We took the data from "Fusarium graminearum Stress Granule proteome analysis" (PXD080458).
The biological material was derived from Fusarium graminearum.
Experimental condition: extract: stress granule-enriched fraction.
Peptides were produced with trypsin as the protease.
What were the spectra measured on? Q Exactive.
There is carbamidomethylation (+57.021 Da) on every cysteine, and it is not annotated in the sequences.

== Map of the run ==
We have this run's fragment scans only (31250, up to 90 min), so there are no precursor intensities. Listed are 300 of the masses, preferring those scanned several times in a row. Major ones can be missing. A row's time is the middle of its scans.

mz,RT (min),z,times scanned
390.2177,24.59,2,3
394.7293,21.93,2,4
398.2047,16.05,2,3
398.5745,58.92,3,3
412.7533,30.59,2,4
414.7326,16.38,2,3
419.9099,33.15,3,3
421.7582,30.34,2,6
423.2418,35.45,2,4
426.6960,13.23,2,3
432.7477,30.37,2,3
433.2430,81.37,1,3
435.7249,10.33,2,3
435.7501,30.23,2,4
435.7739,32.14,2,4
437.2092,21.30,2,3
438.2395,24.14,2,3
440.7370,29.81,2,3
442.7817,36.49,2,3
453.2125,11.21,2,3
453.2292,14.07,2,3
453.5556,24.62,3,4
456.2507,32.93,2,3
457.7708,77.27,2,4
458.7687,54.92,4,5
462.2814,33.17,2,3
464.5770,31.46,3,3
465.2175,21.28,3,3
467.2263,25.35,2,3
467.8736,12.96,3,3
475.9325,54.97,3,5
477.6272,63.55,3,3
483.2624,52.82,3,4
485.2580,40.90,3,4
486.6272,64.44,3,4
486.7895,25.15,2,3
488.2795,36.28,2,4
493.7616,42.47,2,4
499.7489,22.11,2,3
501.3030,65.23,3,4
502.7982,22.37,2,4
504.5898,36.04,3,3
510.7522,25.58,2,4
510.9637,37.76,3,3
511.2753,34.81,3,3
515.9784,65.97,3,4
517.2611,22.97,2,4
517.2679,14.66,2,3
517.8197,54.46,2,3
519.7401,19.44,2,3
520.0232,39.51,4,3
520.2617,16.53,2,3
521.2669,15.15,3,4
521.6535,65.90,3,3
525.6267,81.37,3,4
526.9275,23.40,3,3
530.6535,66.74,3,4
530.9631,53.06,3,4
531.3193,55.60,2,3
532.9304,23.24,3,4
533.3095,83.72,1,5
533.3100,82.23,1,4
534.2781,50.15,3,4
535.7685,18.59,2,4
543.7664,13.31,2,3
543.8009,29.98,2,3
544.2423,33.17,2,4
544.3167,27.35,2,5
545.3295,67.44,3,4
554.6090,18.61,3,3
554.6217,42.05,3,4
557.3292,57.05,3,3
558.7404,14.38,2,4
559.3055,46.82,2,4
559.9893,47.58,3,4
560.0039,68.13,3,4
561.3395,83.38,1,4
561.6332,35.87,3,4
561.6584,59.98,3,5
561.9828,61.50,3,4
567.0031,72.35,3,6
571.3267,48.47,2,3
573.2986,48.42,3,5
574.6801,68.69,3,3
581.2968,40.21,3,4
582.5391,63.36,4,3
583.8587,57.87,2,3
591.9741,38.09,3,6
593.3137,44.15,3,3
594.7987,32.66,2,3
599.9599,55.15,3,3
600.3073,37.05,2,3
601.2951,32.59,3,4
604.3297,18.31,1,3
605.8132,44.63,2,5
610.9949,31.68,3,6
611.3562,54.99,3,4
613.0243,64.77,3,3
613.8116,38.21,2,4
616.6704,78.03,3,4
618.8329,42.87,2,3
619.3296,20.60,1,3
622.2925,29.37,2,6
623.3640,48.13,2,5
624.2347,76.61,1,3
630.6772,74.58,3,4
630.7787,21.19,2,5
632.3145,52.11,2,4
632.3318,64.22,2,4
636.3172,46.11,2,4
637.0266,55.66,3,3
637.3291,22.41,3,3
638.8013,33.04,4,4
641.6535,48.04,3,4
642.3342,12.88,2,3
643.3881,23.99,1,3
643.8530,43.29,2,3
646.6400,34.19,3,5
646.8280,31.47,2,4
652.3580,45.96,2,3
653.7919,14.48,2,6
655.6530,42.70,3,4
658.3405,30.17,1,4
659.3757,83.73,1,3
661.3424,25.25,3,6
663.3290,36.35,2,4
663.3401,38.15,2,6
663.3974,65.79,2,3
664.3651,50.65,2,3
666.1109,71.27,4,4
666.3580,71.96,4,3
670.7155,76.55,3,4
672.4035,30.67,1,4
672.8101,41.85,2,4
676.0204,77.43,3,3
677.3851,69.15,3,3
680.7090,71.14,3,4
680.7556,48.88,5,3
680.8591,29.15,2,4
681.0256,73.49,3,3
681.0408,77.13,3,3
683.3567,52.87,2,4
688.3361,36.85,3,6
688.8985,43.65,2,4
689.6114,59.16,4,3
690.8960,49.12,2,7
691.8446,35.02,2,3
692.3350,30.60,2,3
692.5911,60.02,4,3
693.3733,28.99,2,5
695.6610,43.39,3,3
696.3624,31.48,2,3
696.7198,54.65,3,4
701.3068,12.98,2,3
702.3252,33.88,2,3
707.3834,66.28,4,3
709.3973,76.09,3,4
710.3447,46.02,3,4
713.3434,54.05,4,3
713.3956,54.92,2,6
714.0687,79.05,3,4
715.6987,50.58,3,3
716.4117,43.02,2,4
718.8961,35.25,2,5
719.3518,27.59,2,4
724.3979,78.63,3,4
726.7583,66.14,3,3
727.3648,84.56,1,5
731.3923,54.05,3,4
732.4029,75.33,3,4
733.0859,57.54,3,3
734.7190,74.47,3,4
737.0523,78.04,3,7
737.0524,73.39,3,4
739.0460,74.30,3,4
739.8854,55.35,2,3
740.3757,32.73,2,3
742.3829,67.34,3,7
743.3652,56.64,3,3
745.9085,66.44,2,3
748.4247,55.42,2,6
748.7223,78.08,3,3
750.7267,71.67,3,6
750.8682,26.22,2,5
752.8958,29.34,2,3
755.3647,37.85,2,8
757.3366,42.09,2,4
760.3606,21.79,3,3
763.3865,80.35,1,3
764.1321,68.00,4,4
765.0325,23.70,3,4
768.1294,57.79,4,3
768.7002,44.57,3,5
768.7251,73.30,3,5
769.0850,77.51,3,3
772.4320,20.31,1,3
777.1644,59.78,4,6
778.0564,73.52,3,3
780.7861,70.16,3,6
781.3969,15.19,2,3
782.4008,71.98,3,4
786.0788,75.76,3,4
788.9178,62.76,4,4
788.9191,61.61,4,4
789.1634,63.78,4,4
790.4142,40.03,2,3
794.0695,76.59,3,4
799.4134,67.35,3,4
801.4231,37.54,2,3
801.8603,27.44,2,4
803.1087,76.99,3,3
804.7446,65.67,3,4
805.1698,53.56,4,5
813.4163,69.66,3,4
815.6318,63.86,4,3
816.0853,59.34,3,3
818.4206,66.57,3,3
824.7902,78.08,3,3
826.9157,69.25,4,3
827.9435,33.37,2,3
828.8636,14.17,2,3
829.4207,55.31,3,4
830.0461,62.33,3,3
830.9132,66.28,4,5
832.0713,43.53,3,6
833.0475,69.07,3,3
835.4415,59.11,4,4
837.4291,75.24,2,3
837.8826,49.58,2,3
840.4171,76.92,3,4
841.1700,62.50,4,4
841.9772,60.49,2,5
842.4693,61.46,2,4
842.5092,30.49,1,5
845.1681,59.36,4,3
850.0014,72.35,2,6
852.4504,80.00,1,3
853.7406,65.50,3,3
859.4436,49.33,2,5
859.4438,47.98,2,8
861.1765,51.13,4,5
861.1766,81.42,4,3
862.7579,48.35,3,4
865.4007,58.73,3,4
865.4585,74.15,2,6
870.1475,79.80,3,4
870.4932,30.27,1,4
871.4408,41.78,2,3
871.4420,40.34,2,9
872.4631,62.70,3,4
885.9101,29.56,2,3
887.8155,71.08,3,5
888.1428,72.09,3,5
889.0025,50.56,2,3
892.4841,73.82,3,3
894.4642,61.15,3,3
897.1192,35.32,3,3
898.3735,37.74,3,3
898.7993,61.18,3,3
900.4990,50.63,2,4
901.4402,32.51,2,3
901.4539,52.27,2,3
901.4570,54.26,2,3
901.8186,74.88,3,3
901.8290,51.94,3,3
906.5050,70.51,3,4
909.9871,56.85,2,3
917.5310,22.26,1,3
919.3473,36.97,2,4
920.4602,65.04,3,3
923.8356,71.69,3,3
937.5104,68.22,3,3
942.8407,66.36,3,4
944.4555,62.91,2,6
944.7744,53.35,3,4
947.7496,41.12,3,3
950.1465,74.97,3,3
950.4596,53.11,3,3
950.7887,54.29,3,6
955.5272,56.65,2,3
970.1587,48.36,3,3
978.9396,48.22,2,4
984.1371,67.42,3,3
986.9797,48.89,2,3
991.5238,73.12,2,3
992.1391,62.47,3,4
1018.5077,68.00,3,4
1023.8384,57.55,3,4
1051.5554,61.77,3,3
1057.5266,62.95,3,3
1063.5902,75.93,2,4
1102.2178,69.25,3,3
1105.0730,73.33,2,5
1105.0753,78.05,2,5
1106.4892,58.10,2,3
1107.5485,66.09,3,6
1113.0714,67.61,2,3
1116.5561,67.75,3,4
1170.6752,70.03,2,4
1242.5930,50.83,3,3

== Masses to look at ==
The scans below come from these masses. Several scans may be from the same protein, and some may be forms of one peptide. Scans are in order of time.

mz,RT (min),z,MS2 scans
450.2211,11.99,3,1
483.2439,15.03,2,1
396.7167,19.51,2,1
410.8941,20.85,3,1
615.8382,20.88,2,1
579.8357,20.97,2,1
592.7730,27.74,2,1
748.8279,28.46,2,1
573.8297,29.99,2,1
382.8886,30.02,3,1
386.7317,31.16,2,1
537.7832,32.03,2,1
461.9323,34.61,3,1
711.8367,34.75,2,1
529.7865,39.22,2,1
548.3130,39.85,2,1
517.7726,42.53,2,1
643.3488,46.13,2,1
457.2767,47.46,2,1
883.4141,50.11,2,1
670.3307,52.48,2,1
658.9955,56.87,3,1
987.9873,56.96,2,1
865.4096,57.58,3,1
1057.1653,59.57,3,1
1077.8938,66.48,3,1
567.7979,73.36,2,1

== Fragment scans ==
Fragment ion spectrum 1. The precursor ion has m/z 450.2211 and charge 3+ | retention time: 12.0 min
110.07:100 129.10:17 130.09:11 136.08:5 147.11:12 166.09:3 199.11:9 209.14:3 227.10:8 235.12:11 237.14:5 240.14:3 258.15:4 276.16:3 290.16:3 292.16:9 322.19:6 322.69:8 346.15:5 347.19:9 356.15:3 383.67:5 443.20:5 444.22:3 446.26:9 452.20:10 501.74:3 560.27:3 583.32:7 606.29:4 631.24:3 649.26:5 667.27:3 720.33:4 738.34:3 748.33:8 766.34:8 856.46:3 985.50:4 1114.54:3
Candidate: HPEESSVHVAEK
Assignment confidence: 99%
Not ruled out: none close
Protein: Pyrimidine-specific carbamoyl phosphate synthase-aspartate carbamoyl transferase (MDCFG202_LOCUS369411, A0A9N8WUL7, Gibberella zeae)
Fragment assignments:
110.07 Imm-H
129.10 y1-18
130.09 y1-17
147.11 y1
199.11 PE-28 internal
209.14 VH-28 internal
227.10 PE internal
235.12 b2
237.14 VH internal
258.15 y2-18
276.16 y2
292.16 y5^2+
346.15 b3-18
347.19 y3
356.15 PEE internal
383.67 b7^2+
443.20 b8-18^2+
444.22 precursor-18^3+
446.26 y4
452.20 b8^2+
501.74 b9^2+
583.32 y5
649.26 b6-18
667.27 b6
738.34 a7
748.33 b7-18
766.34 b7
856.46 y8
985.50 y9
1114.54 y10

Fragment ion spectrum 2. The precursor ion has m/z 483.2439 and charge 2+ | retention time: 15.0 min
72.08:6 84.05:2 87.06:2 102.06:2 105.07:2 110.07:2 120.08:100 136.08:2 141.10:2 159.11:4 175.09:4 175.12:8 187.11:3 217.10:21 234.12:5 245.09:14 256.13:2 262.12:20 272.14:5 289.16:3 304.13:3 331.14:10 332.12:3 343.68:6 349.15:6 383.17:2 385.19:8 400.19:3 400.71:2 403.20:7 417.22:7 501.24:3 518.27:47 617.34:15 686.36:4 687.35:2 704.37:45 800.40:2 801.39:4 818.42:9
Candidate: FNSVTQNR
Assignment confidence: 99%
Not ruled out: none close
Protein: N-acetyltransferase domain-containing protein (FUG_LOCUS806, A0A2H3FPF0, Gibberella zeae)
Fragment assignments:
72.08 Imm-V
84.05 Imm-Q-17
87.06 Imm-N
120.08 Imm-F
159.11 SV-28 internal
175.12 y1
187.11 SV internal
234.12 a2
245.09 b2-17
262.12 b2
272.14 y2-17
289.16 y2
331.14 b3-18
332.12 b3-17
343.68 y6-18^2+
349.15 b3
400.19 y3-17
400.71 y7-18^2+
417.22 y3
501.24 y4-17
518.27 y4
617.34 y5
686.36 y6-18
687.35 y6-17
704.37 y6
800.40 y7-18
801.39 y7-17
818.42 y7

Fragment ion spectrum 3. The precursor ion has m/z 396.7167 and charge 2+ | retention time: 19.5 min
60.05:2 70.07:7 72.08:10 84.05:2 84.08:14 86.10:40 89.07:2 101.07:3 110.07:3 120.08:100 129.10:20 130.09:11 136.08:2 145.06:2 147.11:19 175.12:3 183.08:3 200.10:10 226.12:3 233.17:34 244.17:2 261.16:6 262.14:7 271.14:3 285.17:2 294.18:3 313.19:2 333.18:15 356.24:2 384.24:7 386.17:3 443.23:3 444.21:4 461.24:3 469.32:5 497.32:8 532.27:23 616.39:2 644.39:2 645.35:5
Candidate: FLAQADK
Assignment confidence: 99%
Not ruled out: none close
Protein: N-acetyltransferase domain-containing protein (FUG_LOCUS806, A0A2H3FPF0, Gibberella zeae)
Fragment assignments:
84.05 Imm-Q-17
84.08 Imm-K-17
86.10 Imm-L/I
101.07 Imm-Q
120.08 Imm-F
129.10 y1-18
130.09 y1-17
147.11 y1
200.10 AQ internal
233.17 a2
261.16 b2
262.14 y2
271.14 AQA internal
313.19 LAQ internal
333.18 y3
386.17 AQAD internal
443.23 b4-17
444.21 y4-17
461.24 y4
532.27 y5
645.35 y6

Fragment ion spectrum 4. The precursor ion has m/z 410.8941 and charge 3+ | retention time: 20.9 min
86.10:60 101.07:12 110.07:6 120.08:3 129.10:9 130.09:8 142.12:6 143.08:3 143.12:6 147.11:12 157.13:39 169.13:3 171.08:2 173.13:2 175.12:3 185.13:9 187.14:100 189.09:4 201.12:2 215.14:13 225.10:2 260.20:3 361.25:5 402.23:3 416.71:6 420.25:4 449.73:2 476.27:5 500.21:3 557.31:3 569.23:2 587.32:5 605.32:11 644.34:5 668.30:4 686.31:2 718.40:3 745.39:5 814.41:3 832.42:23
Candidate: TIAISTSHSSVK
Assignment confidence: 99%
Not ruled out: none close
Protein: Pyrimidine-specific carbamoyl phosphate synthase-aspartate carbamoyl transferase (MDCFG202_LOCUS369411, A0A9N8WUL7, Gibberella zeae)
Fragment assignments:
86.10 Imm-L/I
110.07 Imm-H
129.10 y1-18
130.09 y1-17
147.11 y1
157.13 IA-28 internal
171.08 ST-18 internal
173.13 IS-28 internal
185.13 IA internal
187.14 a2
189.09 ST internal
201.12 IS internal
215.14 b2
225.10 SH internal
416.71 y8^2+
420.25 y4
557.31 y5
644.34 y6
745.39 y7
814.41 y8-18
832.42 y8

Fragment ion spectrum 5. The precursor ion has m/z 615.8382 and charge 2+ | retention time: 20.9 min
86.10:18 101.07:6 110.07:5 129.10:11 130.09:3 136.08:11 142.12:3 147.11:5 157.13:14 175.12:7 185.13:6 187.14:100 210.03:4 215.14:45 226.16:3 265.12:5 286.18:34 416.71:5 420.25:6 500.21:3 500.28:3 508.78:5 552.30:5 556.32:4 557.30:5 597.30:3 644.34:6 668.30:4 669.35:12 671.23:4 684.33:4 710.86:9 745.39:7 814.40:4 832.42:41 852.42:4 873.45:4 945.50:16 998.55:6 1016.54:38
The same neutral mass as scan 4, in a different charge state and at about the same time. Recurring here: that scan's b2, y1, y4, y5, y6, y7, y8 and y8^2+.
Candidate: TIAISTSHSSVK
Assignment confidence: 99%
Not ruled out: none close
Protein: Pyrimidine-specific carbamoyl phosphate synthase-aspartate carbamoyl transferase (MDCFG202_LOCUS369411, A0A9N8WUL7, Gibberella zeae)
Fragment assignments:
86.10 Imm-L/I
110.07 Imm-H
129.10 y1-18
130.09 y1-17
147.11 y1
157.13 IA-28 internal
185.13 IA internal
187.14 a2
215.14 b2
286.18 b3
416.71 y8^2+
420.25 y4
508.78 y10^2+
557.30 y5
644.34 y6
745.39 y7
814.40 y8-18
832.42 y8
945.50 y9
1016.54 y10

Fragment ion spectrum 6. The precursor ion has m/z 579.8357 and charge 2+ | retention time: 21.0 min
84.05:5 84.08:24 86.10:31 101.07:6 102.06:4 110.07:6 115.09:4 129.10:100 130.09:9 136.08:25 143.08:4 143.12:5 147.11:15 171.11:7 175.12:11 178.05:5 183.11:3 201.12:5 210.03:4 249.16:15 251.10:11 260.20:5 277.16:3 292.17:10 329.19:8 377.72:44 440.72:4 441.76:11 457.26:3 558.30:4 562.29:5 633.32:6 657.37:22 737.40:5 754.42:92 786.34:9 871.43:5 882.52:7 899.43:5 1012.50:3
Candidate: LYKPPQSVAR
Assignment confidence: 99%
Not ruled out: none close
Protein: Pyrimidine-specific carbamoyl phosphate synthase-aspartate carbamoyl transferase (MDCFG202_LOCUS369411, A0A9N8WUL7, Gibberella zeae)
Fragment assignments:
84.05 Imm-Q-17
84.08 Imm-K-17
86.10 Imm-L/I
101.07 Imm-Q
136.08 Imm-Y
143.12 VA-28 internal
171.11 VA internal
175.12 y1
249.16 a2
277.16 b2
292.17 YK internal
329.19 y6^2+
377.72 y7^2+
441.76 y8^2+
657.37 y6
737.40 y7-17
754.42 y7
882.52 y8

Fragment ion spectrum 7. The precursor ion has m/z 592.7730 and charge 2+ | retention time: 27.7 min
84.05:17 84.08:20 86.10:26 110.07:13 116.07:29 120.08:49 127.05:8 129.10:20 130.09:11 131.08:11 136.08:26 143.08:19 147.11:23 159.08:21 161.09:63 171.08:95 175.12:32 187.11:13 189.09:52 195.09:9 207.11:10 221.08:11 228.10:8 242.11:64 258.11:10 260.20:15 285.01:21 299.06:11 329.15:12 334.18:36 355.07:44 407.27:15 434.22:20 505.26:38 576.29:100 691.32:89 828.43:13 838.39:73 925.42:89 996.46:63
Candidate: TSASFDAAMQR
Assignment confidence: 99%
Not ruled out: none close
Protein: Pyrimidine-specific carbamoyl phosphate synthase-aspartate carbamoyl transferase (MDCFG202_LOCUS369411, A0A9N8WUL7, Gibberella zeae)
Fragment assignments:
84.05 Imm-Q-17
120.08 Imm-F
131.08 SA-28 internal
143.08 AA internal
159.08 SA internal
161.09 a2
171.08 b2-18
175.12 y1
189.09 b2
242.11 b3-18
258.11 DAA internal
329.15 b4-18
434.22 y3
505.26 y4
576.29 y5
691.32 y6
838.39 y7
925.42 y8
996.46 y9

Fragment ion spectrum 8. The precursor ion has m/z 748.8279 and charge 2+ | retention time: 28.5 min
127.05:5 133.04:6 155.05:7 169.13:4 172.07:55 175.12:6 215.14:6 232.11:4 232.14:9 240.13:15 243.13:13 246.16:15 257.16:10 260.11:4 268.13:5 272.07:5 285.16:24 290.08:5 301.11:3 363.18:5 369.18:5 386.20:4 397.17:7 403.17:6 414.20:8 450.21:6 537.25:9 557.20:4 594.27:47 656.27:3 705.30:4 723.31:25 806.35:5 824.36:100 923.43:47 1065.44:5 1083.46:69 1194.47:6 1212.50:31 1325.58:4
Candidate: GNLECVTEGSSMGR
Assignment confidence: 99%
Not ruled out: none close
Protein: N-acetyltransferase domain-containing protein (FUG_LOCUS806, A0A2H3FPF0, Gibberella zeae)
Fragment assignments:
133.04 Imm-C(cam)
155.05 b2-17
172.07 b2
175.12 y1
215.14 LE-28 internal
232.11 CV-28 internal
232.14 y2
243.13 LE internal
257.16 a3
260.11 CV internal
268.13 b3-17
272.07 EC-18 internal
285.16 b3
290.08 EC internal
363.18 y3
386.20 a4
397.17 b4-17
403.17 LEC internal
414.20 b4
450.21 y4
537.25 y5
557.20 b5-17
594.27 y6
656.27 b6-17
705.30 y7-18
723.31 y7
806.35 y8-18
824.36 y8
923.43 y9
1065.44 y10-18
1083.46 y10
1212.50 y11
1325.58 y12

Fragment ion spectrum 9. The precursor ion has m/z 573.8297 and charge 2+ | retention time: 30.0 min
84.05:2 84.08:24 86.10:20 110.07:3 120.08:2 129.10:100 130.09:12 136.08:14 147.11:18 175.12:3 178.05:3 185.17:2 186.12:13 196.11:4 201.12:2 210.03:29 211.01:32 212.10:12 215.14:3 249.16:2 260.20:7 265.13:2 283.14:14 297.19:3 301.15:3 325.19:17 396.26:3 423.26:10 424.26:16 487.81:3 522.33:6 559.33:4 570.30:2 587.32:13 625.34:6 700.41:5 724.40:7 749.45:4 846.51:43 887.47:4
Candidate: DGKPNIVYIK
Assignment confidence: 99%
Not ruled out: none close
Protein: N-acetyltransferase domain-containing protein (FUG_LOCUS806, A0A2H3FPF0, Gibberella zeae)
Fragment assignments:
84.08 Imm-K-17
86.10 Imm-L/I
129.10 y1-18
130.09 y1-17
136.08 Imm-Y
147.11 y1
260.20 y2
283.14 b3-18
301.15 b3
325.19 PNI internal
423.26 y3
424.26 PNIV internal
487.81 y8^2+
522.33 y4
587.32 PNIVY internal
625.34 b6
700.41 PNIVYI internal
724.40 b7
749.45 y6
846.51 y7
887.47 b8

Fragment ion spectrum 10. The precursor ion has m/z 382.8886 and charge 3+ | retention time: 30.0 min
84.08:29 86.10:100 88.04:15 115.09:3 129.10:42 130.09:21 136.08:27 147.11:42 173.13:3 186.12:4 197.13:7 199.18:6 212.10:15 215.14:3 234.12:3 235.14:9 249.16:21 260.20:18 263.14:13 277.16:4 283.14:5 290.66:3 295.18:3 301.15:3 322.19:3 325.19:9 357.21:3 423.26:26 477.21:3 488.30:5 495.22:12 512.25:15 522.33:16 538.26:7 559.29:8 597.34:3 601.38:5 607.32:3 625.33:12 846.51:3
The same neutral mass as scan 9, at another charge and at about the same time. Shared peaks include that scan's b3, b6, y1, y2, y3, y4 and y7.
Candidate: DGKPNIVYIK
Assignment confidence: 99%
Not ruled out: none close
Protein: N-acetyltransferase domain-containing protein (FUG_LOCUS806, A0A2H3FPF0, Gibberella zeae)
Fragment assignments:
84.08 Imm-K-17
86.10 Imm-L/I
88.04 a1
129.10 y1-18
130.09 y1-17
136.08 Imm-Y
147.11 y1
186.12 GK internal
212.10 PN internal
235.14 VY-28 internal
249.16 YI-28 internal
260.20 y2
263.14 VY internal
277.16 YI internal
283.14 b3-18
301.15 b3
325.19 PNI internal
423.26 y3
495.22 b5-17
512.25 b5
522.33 y4
597.34 a6
607.32 b6-18
625.33 b6
846.51 y7

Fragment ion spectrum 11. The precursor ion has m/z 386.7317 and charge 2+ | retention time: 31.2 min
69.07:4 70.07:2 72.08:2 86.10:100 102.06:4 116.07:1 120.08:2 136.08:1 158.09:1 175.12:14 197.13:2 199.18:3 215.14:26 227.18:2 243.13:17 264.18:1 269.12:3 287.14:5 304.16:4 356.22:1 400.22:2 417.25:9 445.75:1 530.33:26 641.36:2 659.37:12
Candidate: LELAQAK
Assignment confidence: 45%
Not ruled out: none close
Protein: Protein CASP (FUG_LOCUS512009, A0A2H3HME0, Gibberella zeae), if the peptide is right
Fragment assignments:
86.10 Imm-L/I
102.06 Imm-E
215.14 a2
243.13 b2
356.22 b3
400.22 y4-17
417.25 y4
530.33 y5
641.36 y6-18
659.37 y6

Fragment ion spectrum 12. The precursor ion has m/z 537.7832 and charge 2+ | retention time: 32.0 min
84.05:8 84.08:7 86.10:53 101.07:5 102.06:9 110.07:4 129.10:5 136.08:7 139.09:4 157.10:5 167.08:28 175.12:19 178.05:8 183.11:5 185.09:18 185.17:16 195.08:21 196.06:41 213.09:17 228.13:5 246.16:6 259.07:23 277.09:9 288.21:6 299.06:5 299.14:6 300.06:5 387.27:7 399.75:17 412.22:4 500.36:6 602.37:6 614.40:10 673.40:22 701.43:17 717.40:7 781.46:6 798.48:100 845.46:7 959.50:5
Candidate: EM[Oxidation]PSNLVLR
Assignment confidence: 99%
Not ruled out: none close
Protein: N-acetyltransferase domain-containing protein (FUG_LOCUS806, A0A2H3FPF0, Gibberella zeae)
Fragment assignments:
84.05 Imm-E-18
86.10 Imm-L/I
102.06 a1
157.10 PS-28 internal
167.08 PS-18 internal
175.12 y1
185.09 PS internal
213.09 b2-64
228.13 NL internal
259.07 b2-18
277.09 b2
288.21 y2
299.14 PSN internal
387.27 y3
399.75 y7^2+
412.22 PSNL internal
500.36 y4
614.40 y5
701.43 y6
781.46 y7-17
798.48 y7

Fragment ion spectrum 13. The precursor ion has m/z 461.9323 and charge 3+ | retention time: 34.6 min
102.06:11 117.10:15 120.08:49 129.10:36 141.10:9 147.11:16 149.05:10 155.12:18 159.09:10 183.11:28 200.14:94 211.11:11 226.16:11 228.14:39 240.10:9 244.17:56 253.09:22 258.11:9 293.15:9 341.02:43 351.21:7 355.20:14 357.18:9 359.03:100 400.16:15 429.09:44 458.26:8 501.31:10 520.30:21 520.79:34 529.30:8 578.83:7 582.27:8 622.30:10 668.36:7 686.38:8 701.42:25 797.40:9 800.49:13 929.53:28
Candidate: NLVQEVSIKEPK
Assignment confidence: 99%
Not ruled out: none close
Protein: Pyrimidine-specific carbamoyl phosphate synthase-aspartate carbamoyl transferase (MDCFG202_LOCUS369411, A0A9N8WUL7, Gibberella zeae)
Fragment assignments:
102.06 Imm-E
129.10 y1-18
147.11 y1
200.14 a2
211.11 b2-17
226.16 y2-18
228.14 b2
240.10 QE-18 internal
244.17 y2
258.11 QE internal
351.21 y6^2+
355.20 y3-18
357.18 VQE internal
458.26 SIKE internal
501.31 y4
520.30 y9-18^2+
520.79 y9-17^2+
529.30 y9^2+
578.83 y10^2+
701.42 y6
800.49 y7
929.53 y8

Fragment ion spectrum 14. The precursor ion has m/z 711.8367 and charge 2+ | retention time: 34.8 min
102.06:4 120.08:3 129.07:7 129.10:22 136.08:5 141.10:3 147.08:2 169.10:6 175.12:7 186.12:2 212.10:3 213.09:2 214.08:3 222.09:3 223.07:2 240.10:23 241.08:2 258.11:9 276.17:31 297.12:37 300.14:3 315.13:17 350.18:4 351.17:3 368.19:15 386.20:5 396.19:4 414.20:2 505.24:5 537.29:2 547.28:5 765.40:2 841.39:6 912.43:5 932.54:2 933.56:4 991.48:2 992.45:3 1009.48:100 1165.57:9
Candidate: EQGVPAMYGVDTR
Assignment confidence: 99%
Not ruled out: none close
Protein: Pyrimidine-specific carbamoyl phosphate synthase-aspartate carbamoyl transferase (MDCFG202_LOCUS369411, A0A9N8WUL7, Gibberella zeae)
Fragment assignments:
102.06 a1
136.08 Imm-Y
141.10 PA-28 internal
169.10 PA internal
175.12 y1
240.10 b2-18
241.08 b2-17
258.11 b2
276.17 y2
297.12 b3-18
300.14 PAM internal
315.13 b3
386.20 a4
396.19 b4-18
414.20 b4
505.24 y9^2+
547.28 y5
841.39 y7
912.43 y8
991.48 y9-18
992.45 y9-17
1009.48 y9
1165.57 y11

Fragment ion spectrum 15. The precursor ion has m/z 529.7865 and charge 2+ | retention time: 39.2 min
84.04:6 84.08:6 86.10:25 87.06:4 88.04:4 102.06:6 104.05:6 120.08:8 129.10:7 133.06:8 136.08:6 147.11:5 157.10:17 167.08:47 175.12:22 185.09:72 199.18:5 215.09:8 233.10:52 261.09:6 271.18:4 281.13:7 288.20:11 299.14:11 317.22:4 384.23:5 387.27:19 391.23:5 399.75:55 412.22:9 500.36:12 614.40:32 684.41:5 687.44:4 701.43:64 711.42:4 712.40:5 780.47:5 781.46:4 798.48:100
Against scan 12, the neutral mass is about 15.99 Da lighter. Recurring here: that scan's y1, y2, y3, y4, y5, y6, y7 and y7^2+. Shifted by that mass: that scan's b2 to 261.09.
Candidate: EMPSNLVLR
Assignment confidence: 99%
Not ruled out: none close
Protein: N-acetyltransferase domain-containing protein (FUG_LOCUS806, A0A2H3FPF0, Gibberella zeae)
Fragment assignments:
84.04 Imm-E-18
86.10 Imm-L/I
87.06 Imm-N
102.06 a1
104.05 Imm-M
157.10 PS-28 internal
167.08 PS-18 internal
175.12 y1
185.09 PS internal
233.10 a2
261.09 b2
271.18 y2-17
281.13 PSN-18 internal
288.20 y2
299.14 PSN internal
387.27 y3
391.23 y7-17^2+
399.75 y7^2+
412.22 PSNL internal
500.36 y4
614.40 y5
684.41 y6-17
701.43 y6
780.47 y7-18
781.46 y7-17
798.48 y7

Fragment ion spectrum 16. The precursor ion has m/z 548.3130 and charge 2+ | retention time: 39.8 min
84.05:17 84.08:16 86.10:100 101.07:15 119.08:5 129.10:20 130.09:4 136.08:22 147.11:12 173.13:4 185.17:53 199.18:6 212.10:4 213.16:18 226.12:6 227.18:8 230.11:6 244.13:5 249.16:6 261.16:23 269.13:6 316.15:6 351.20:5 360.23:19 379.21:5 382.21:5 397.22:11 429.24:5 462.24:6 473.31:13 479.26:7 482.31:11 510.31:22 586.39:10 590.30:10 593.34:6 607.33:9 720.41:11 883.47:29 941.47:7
Candidate: LVYLQQGFK
Assignment confidence: 99%
Not ruled out: none close
Protein: N-acetyltransferase domain-containing protein (FUG_LOCUS806, A0A2H3FPF0, Gibberella zeae)
Fragment assignments:
84.05 Imm-Q-17
84.08 Imm-K-17
86.10 Imm-L/I
101.07 Imm-Q
129.10 y1-18
130.09 y1-17
136.08 Imm-Y
147.11 y1
185.17 a2
213.16 b2
351.20 y3
462.24 y4-17
479.26 y4
590.30 y5-17
607.33 y5
720.41 y6
883.47 y7
Looks chimeric with: KGGPGITQSDLLIVNK (3+), giving y2 261.16, y3 360.23, b5 397.22, y4 473.31, b6 510.31, y5 586.39, b10 941.47

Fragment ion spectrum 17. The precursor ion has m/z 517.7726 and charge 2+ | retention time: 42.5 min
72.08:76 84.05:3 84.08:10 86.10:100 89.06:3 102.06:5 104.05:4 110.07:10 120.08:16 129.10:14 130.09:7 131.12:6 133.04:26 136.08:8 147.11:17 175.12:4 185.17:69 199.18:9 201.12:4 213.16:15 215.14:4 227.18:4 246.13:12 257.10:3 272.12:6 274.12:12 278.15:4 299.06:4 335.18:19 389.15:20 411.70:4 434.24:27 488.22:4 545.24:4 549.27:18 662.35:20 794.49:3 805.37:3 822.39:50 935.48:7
Candidate: VLCLDVGMK
Assignment confidence: 99%
Not ruled out: none close
Protein: Pyrimidine-specific carbamoyl phosphate synthase-aspartate carbamoyl transferase (MDCFG202_LOCUS369411, A0A9N8WUL7, Gibberella zeae)
Fragment assignments:
72.08 Imm-V
84.08 Imm-K-17
86.10 Imm-L/I
104.05 Imm-M
129.10 y1-18
130.09 y1-17
133.04 Imm-C(cam)
147.11 y1
185.17 a2
213.16 b2
246.13 LC-28 internal
272.12 DVG internal
274.12 LC internal
278.15 y2
335.18 y3
389.15 CLD internal
411.70 y7^2+
434.24 y4
488.22 CLDV internal
549.27 y5
662.35 y6
805.37 y7-17
822.39 y7
935.48 y8

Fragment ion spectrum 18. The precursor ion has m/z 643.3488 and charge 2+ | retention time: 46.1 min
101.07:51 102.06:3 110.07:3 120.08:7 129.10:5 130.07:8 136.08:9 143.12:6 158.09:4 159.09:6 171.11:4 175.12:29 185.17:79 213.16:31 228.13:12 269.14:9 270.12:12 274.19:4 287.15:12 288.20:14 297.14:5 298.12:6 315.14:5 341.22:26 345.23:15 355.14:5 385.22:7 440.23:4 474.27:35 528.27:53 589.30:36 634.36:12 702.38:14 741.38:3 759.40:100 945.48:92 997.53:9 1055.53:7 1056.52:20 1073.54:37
Candidate: LVQWGLDEAVR
Assignment confidence: 99%
Not ruled out: none close
Protein: N-acetyltransferase domain-containing protein (FUG_LOCUS806, A0A2H3FPF0, Gibberella zeae)
Fragment assignments:
101.07 Imm-Q
102.06 Imm-E
143.12 GL-28 internal
158.09 y1-17
159.09 Imm-W
171.11 GL internal
175.12 y1
185.17 a2
213.16 b2
228.13 VQ internal
274.19 y2
287.15 QW-28 internal
315.14 QW internal
341.22 b3
345.23 y3
474.27 y4
528.27 y9-18^2+
589.30 y5
702.38 y6
759.40 y7
945.48 y8
1055.53 y9-18
1056.52 y9-17
1073.54 y9

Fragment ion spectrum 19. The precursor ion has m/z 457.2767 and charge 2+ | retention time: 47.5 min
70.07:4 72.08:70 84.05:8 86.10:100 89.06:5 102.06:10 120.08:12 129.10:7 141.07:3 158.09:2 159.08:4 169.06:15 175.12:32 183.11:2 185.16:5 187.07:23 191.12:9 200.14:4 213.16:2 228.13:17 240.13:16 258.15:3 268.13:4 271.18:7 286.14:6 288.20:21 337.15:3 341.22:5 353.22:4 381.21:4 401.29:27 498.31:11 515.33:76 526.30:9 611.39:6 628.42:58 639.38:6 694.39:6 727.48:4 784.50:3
Candidate: EGVLNILR
Assignment confidence: 99%
Not ruled out: none close
Protein: Pyrimidine-specific carbamoyl phosphate synthase-aspartate carbamoyl transferase (MDCFG202_LOCUS369411, A0A9N8WUL7, Gibberella zeae)
Fragment assignments:
72.08 Imm-V
84.05 Imm-E-18
86.10 Imm-L/I
102.06 a1
158.09 y1-17
159.08 a2
169.06 b2-18
175.12 y1
185.16 VL-28 internal
187.07 b2
200.14 LN-28 internal
213.16 VL internal
228.13 LN internal
258.15 a3
268.13 b3-18
271.18 y2-17
286.14 b3
288.20 y2
341.22 LNI internal
381.21 b4-18
401.29 y3
498.31 y4-17
515.33 y4
611.39 y5-17
628.42 y5
727.48 y6
784.50 y7

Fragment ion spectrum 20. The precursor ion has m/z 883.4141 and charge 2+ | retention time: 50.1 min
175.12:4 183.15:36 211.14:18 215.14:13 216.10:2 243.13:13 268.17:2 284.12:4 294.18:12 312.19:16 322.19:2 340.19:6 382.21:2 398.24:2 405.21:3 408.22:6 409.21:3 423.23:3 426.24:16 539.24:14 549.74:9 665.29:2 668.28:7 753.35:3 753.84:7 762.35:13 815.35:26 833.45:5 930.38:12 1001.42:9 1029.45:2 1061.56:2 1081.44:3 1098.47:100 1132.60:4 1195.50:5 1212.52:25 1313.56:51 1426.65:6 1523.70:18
Candidate: IEPITNPADFEGCFR
Assignment confidence: 99%
Not ruled out: none close
Protein: N-acetyltransferase domain-containing protein (FUG_LOCUS806, A0A2H3FPF0, Gibberella zeae)
Fragment assignments:
175.12 y1
183.15 PI-28 internal
211.14 PI internal
215.14 a2
216.10 TN internal
243.13 b2
284.12 PAD internal
312.19 a3
322.19 y2
340.19 b3
426.24 PITN internal
539.24 y4
549.74 y9^2+
668.28 y5
753.35 y13-18^2+
753.84 y13-17^2+
762.35 y13^2+
815.35 y6
930.38 y7
1001.42 y8
1081.44 y9-17
1098.47 y9
1212.52 y10
1313.56 y11
1426.65 y12
1523.70 y13

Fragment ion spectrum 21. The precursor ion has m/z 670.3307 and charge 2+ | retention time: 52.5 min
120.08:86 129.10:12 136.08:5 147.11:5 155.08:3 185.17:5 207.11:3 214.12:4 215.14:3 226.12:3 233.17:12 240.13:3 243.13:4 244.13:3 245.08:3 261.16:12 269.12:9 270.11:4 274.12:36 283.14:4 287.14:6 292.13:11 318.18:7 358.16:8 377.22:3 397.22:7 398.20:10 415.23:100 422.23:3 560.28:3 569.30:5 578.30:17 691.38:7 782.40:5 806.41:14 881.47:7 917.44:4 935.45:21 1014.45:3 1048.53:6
Candidate: GSFLEDLYPGNK
Assignment confidence: 99%
Not ruled out: none close
Protein: N-acetyltransferase domain-containing protein (FUG_LOCUS806, A0A2H3FPF0, Gibberella zeae)
Fragment assignments:
120.08 Imm-F
129.10 y1-18
136.08 Imm-Y
147.11 y1
155.08 PG internal
215.14 LE-28 internal
243.13 LE internal
244.13 y2-17
245.08 ED internal
261.16 y2
269.12 PGN internal
274.12 b3-18
292.13 b3
318.18 y3
358.16 LED internal
397.22 y4-18
398.20 y4-17
415.23 y4
578.30 y5
691.38 y6
806.41 y7
917.44 y8-18
935.45 y8
1048.53 y9

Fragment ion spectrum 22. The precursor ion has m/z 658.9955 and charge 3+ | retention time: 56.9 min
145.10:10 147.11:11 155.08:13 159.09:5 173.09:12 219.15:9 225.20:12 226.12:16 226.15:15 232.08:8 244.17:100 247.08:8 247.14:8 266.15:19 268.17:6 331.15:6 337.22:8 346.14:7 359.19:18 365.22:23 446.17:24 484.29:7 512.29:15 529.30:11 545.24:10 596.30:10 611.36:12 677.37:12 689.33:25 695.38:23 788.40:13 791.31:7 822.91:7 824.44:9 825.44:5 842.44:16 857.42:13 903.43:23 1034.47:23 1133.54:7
Candidate: ATASPPAVFVMDVCAVDPK
Assignment confidence: 99%
Not ruled out: none close
Protein: N-acetyltransferase domain-containing protein (FUG_LOCUS806, A0A2H3FPF0, Gibberella zeae)
Fragment assignments:
145.10 a2
147.11 y1
155.08 b2-18
173.09 b2
219.15 VF-28 internal
226.12 b3-18
226.15 y2-18
232.08 CA internal
244.17 y2
247.08 MD internal
247.14 VF internal
266.15 PPA internal
268.17 PAV internal
346.14 VMD internal
359.19 y3
365.22 PPAV internal
446.17 DVCA internal
512.29 PPAVF internal
529.30 y5
596.30 b7
611.36 PPAVFV internal
677.37 b8-18
689.33 y6
695.38 b8
788.40 y7
822.91 y15^2+
842.44 b9
857.42 y16-18^2+
903.43 y8
1034.47 y9
1133.54 y10

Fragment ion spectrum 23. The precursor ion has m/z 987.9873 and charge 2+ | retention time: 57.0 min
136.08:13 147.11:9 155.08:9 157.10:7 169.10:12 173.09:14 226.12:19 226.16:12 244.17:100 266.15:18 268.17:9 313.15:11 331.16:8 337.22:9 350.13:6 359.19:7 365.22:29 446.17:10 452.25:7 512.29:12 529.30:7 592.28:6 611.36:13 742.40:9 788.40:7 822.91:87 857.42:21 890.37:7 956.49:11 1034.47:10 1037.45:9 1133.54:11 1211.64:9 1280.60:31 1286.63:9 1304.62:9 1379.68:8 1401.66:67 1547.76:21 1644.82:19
Same neutral mass as scan 22, at another charge and at about the same time. The peaks in common include that scan's y1, y2, y3, y5, y7, y9, y10 and y15^2+.
Candidate: ATASPPAVFVMDVCAVDPK
Assignment confidence: 99%
Not ruled out: none close
Protein: N-acetyltransferase domain-containing protein (FUG_LOCUS806, A0A2H3FPF0, Gibberella zeae)
Fragment assignments:
147.11 y1
155.08 b2-18
169.10 PA internal
173.09 b2
226.12 b3-18
226.16 y2-18
244.17 y2
266.15 PPA internal
268.17 PAV internal
313.15 b4-18
331.16 b4
359.19 y3
365.22 PPAV internal
446.17 DVCA internal
512.29 PPAVF internal
529.30 y5
611.36 PPAVFV internal
788.40 y7
822.91 y15^2+
857.42 y16-18^2+
1034.47 y9
1133.54 y10
1280.60 y11
1286.63 b13
1379.68 y12
1547.76 y14
1644.82 y15

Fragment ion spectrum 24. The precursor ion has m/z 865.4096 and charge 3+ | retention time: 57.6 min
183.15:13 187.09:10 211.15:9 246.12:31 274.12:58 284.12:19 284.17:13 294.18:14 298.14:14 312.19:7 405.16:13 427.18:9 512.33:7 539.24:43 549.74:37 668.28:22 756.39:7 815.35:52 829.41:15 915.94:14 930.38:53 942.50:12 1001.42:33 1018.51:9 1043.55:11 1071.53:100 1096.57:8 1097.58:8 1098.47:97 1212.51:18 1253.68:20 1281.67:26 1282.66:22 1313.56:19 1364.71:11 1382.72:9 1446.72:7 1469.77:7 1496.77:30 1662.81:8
Against scan 20, the neutral mass is about 828.39 Da heavier. Recurring here: that scan's y5, y6, y7, y8, y9, y9^2+, y10 and y11. Moved by the same mass: that scan's b2 to 1071.53 (b9 here).
Candidate: [Acetyl]-ATTEDIRIEPITNPADFEGCFR
Assignment confidence: 99%
Not ruled out: none close
Protein: N-acetyltransferase domain-containing protein (FUG_LOCUS806, A0A2H3FPF0, Gibberella zeae)
Fragment assignments:
183.15 PI-28 internal
211.15 PI internal
284.12 PAD internal
294.18 PIT-18 internal
298.14 b3-18
312.19 PIT internal
427.18 b4-18
539.24 y4
549.74 y9^2+
668.28 y5
815.35 y6
829.41 b7
930.38 y7
942.50 b8
1001.42 y8
1043.55 a9
1071.53 b9
1098.47 y9
1212.51 y10
1253.68 a11
1281.67 b11
1313.56 y11
1364.71 b12-18
1382.72 b12
1496.77 b13

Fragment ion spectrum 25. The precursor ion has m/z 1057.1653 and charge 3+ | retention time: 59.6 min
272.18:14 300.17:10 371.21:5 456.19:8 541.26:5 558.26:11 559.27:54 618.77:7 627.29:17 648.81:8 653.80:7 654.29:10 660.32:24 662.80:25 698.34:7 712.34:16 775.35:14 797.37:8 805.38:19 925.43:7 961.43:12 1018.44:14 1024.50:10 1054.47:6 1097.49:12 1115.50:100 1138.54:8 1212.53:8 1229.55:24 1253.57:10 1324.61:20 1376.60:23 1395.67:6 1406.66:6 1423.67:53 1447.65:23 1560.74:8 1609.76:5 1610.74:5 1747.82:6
Candidate: AQANAFGHQVNDAVWIAFNPGWDTPEGEK
Assignment confidence: 99%
Not ruled out: none close
Protein: N-acetyltransferase domain-containing protein (FUG_LOCUS806, A0A2H3FPF0, Gibberella zeae)
Fragment assignments:
272.18 WI-28 internal
300.17 WI internal
371.21 WIA internal
456.19 PGWD internal
541.26 y5-18
558.26 y10^2+
559.27 y5
618.77 b12-17^2+
627.29 b12^2+
653.80 b13-18^2+
654.29 b13-17^2+
660.32 b7
662.80 b13^2+
712.34 b14^2+
775.35 y7
797.37 b8
805.38 b15^2+
925.43 b9
961.43 y8
1018.44 y9
1024.50 b10
1097.49 y10-18
1115.50 y10
1138.54 b11
1229.55 y11
1253.57 b12
1324.61 b13
1376.60 y12
1395.67 a14
1406.66 b14-17
1423.67 b14
1447.65 y13
1560.74 y14
1609.76 b15

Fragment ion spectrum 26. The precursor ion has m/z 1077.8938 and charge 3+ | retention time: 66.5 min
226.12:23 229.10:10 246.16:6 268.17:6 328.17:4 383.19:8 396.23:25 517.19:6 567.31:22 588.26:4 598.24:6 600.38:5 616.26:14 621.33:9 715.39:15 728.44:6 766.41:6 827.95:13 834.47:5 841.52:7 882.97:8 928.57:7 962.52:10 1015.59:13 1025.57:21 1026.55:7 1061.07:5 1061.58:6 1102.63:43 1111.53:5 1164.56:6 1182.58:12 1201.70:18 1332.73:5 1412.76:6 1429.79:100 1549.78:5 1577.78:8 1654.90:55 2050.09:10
Candidate: GVDSDAAPVGELAPGLQPQPMVSSSLQQLLAR
Assignment confidence: 90%
Not ruled out: none close
Protein: Pyrimidine-specific carbamoyl phosphate synthase-aspartate carbamoyl transferase (MDCFG202_LOCUS369411, A0A9N8WUL7, Gibberella zeae)
Fragment assignments:
226.12 QP internal
229.10 PM internal
246.16 y2
268.17 APV internal
328.17 PMV internal
383.19 PVGE internal
396.23 PGLQ internal
567.31 PVGELA internal
588.26 a7
598.24 b7-18
600.38 y5
616.26 b7
621.33 PGLQPQ internal
715.39 y13^2+
728.44 y6
827.95 y15^2+
841.52 y7
882.97 y16-18^2+
928.57 y8
1015.59 y9
1025.57 y19^2+
1061.07 y20^2+
1102.63 y10
1111.53 b12
1164.56 b13-18
1182.58 b13
1201.70 y11
1332.73 y12
1412.76 y13-17
1429.79 y13
1577.78 b17
1654.90 y15
2050.09 y19

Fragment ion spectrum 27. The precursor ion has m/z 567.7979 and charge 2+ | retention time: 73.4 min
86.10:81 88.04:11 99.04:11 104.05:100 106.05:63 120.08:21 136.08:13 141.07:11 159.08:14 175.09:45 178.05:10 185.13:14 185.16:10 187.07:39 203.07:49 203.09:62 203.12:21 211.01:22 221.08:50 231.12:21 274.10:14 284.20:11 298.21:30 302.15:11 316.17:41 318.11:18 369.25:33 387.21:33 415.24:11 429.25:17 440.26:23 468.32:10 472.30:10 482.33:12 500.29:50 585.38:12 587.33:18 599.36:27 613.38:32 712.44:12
Candidate: MALLALVMADS
Assignment confidence: 99%
Not ruled out: none close
Protein: Pyrimidine-specific carbamoyl phosphate synthase-aspartate carbamoyl transferase (MDCFG202_LOCUS369411, A0A9N8WUL7, Gibberella zeae)
Fragment assignments:
86.10 Imm-L/I
88.04 y1-18
104.05 Imm-M
106.05 y1
159.08 AD-28 internal
175.09 a2
185.13 AL internal
187.07 AD internal
203.07 y2-18
203.09 b2
203.12 VM-28 internal
221.08 y2
231.12 VM internal
274.10 y3-18
284.20 ALV internal
298.21 ALL internal
302.15 VMA internal
316.17 b3
318.11 MAD internal
369.25 ALLA internal
429.25 b4
472.30 a5
500.29 b5
585.38 a6
613.38 b6
712.44 b7

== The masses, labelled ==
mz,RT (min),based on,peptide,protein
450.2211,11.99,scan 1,HPEESSVHVAEK,Pyrimidine-specific carbamoyl phosphate synthase-aspartate carbamoyl transferase (A0A9N8WUL7)
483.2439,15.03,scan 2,FNSVTQNR,N-acetyltransferase domain-containing protein (A0A2H3FPF0)
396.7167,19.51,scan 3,FLAQADK,N-acetyltransferase domain-containing protein (A0A2H3FPF0)
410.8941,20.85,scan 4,TIAISTSHSSVK,Pyrimidine-specific carbamoyl phosphate synthase-aspartate carbamoyl transferase (A0A9N8WUL7)
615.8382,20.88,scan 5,TIAISTSHSSVK,Pyrimidine-specific carbamoyl phosphate synthase-aspartate carbamoyl transferase (A0A9N8WUL7)
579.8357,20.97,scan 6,LYKPPQSVAR,Pyrimidine-specific carbamoyl phosphate synthase-aspartate carbamoyl transferase (A0A9N8WUL7)
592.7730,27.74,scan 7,TSASFDAAMQR,Pyrimidine-specific carbamoyl phosphate synthase-aspartate carbamoyl transferase (A0A9N8WUL7)
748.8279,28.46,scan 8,GNLECVTEGSSMGR,N-acetyltransferase domain-containing protein (A0A2H3FPF0)
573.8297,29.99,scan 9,DGKPNIVYIK,N-acetyltransferase domain-containing protein (A0A2H3FPF0)
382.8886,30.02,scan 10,DGKPNIVYIK,N-acetyltransferase domain-containing protein (A0A2H3FPF0)
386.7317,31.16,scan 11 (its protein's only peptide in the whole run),LELAQAK (only a guess),"Protein CASP (A0A2H3HME0), if the peptide is right (rests on one peptide)"
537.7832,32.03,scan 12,EM[Oxidation]PSNLVLR,N-acetyltransferase domain-containing protein (A0A2H3FPF0)
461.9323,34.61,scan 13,NLVQEVSIKEPK,Pyrimidine-specific carbamoyl phosphate synthase-aspartate carbamoyl transferase (A0A9N8WUL7)
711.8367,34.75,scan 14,EQGVPAMYGVDTR,Pyrimidine-specific carbamoyl phosphate synthase-aspartate carbamoyl transferase (A0A9N8WUL7)
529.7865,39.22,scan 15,EMPSNLVLR,N-acetyltransferase domain-containing protein (A0A2H3FPF0)
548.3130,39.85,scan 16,LVYLQQGFK,N-acetyltransferase domain-containing protein (A0A2H3FPF0)
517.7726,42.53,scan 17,VLCLDVGMK,Pyrimidine-specific carbamoyl phosphate synthase-aspartate carbamoyl transferase (A0A9N8WUL7)
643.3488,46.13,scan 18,LVQWGLDEAVR,N-acetyltransferase domain-containing protein (A0A2H3FPF0)
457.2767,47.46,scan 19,EGVLNILR,Pyrimidine-specific carbamoyl phosphate synthase-aspartate carbamoyl transferase (A0A9N8WUL7)
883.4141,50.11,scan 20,IEPITNPADFEGCFR,N-acetyltransferase domain-containing protein (A0A2H3FPF0)
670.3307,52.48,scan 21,GSFLEDLYPGNK,N-acetyltransferase domain-containing protein (A0A2H3FPF0)
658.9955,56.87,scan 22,ATASPPAVFVMDVCAVDPK,N-acetyltransferase domain-containing protein (A0A2H3FPF0)
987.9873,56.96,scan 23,ATASPPAVFVMDVCAVDPK,N-acetyltransferase domain-containing protein (A0A2H3FPF0)
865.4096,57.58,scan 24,[Acetyl]-ATTEDIRIEPITNPADFEGCFR,N-acetyltransferase domain-containing protein (A0A2H3FPF0)
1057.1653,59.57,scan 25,AQANAFGHQVNDAVWIAFNPGWDTPEGEK,N-acetyltransferase domain-containing protein (A0A2H3FPF0)
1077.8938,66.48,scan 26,GVDSDAAPVGELAPGLQPQPMVSSSLQQLLAR,Pyrimidine-specific carbamoyl phosphate synthase-aspartate carbamoyl transferase (A0A9N8WUL7)
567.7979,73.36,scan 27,MALLALVMADS,Pyrimidine-specific carbamoyl phosphate synthase-aspartate carbamoyl transferase (A0A9N8WUL7)

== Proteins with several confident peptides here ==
- Scans 1, 4, 5, 6, 7, 13, 14, 17, 19, 26 and 27: 10 peptides of Pyrimidine-specific carbamoyl phosphate synthase-aspartate carbamoyl transferase (MDCFG202_LOCUS369411, A0A9N8WUL7, Gibberella zeae). These scans cover residues 141-153, 209-230, 240-248, 1895-1926, 1963-1970, 1985-1995, 2000-2011, 2034-2045 and 2225-2235 of its 2235 residues.
- Scans 2, 3, 8, 9, 10, 12, 15, 16, 18, 20, 21, 22, 23, 24 and 25: 12 peptides of N-acetyltransferase domain-containing protein (FUG_LOCUS806, A0A2H3FPF0, Gibberella zeae). These scans cover residues 2-52, 62-79, 111-122, 127-133, 147-165, 175-185, 187-209 and 227-235 of its 239 residues.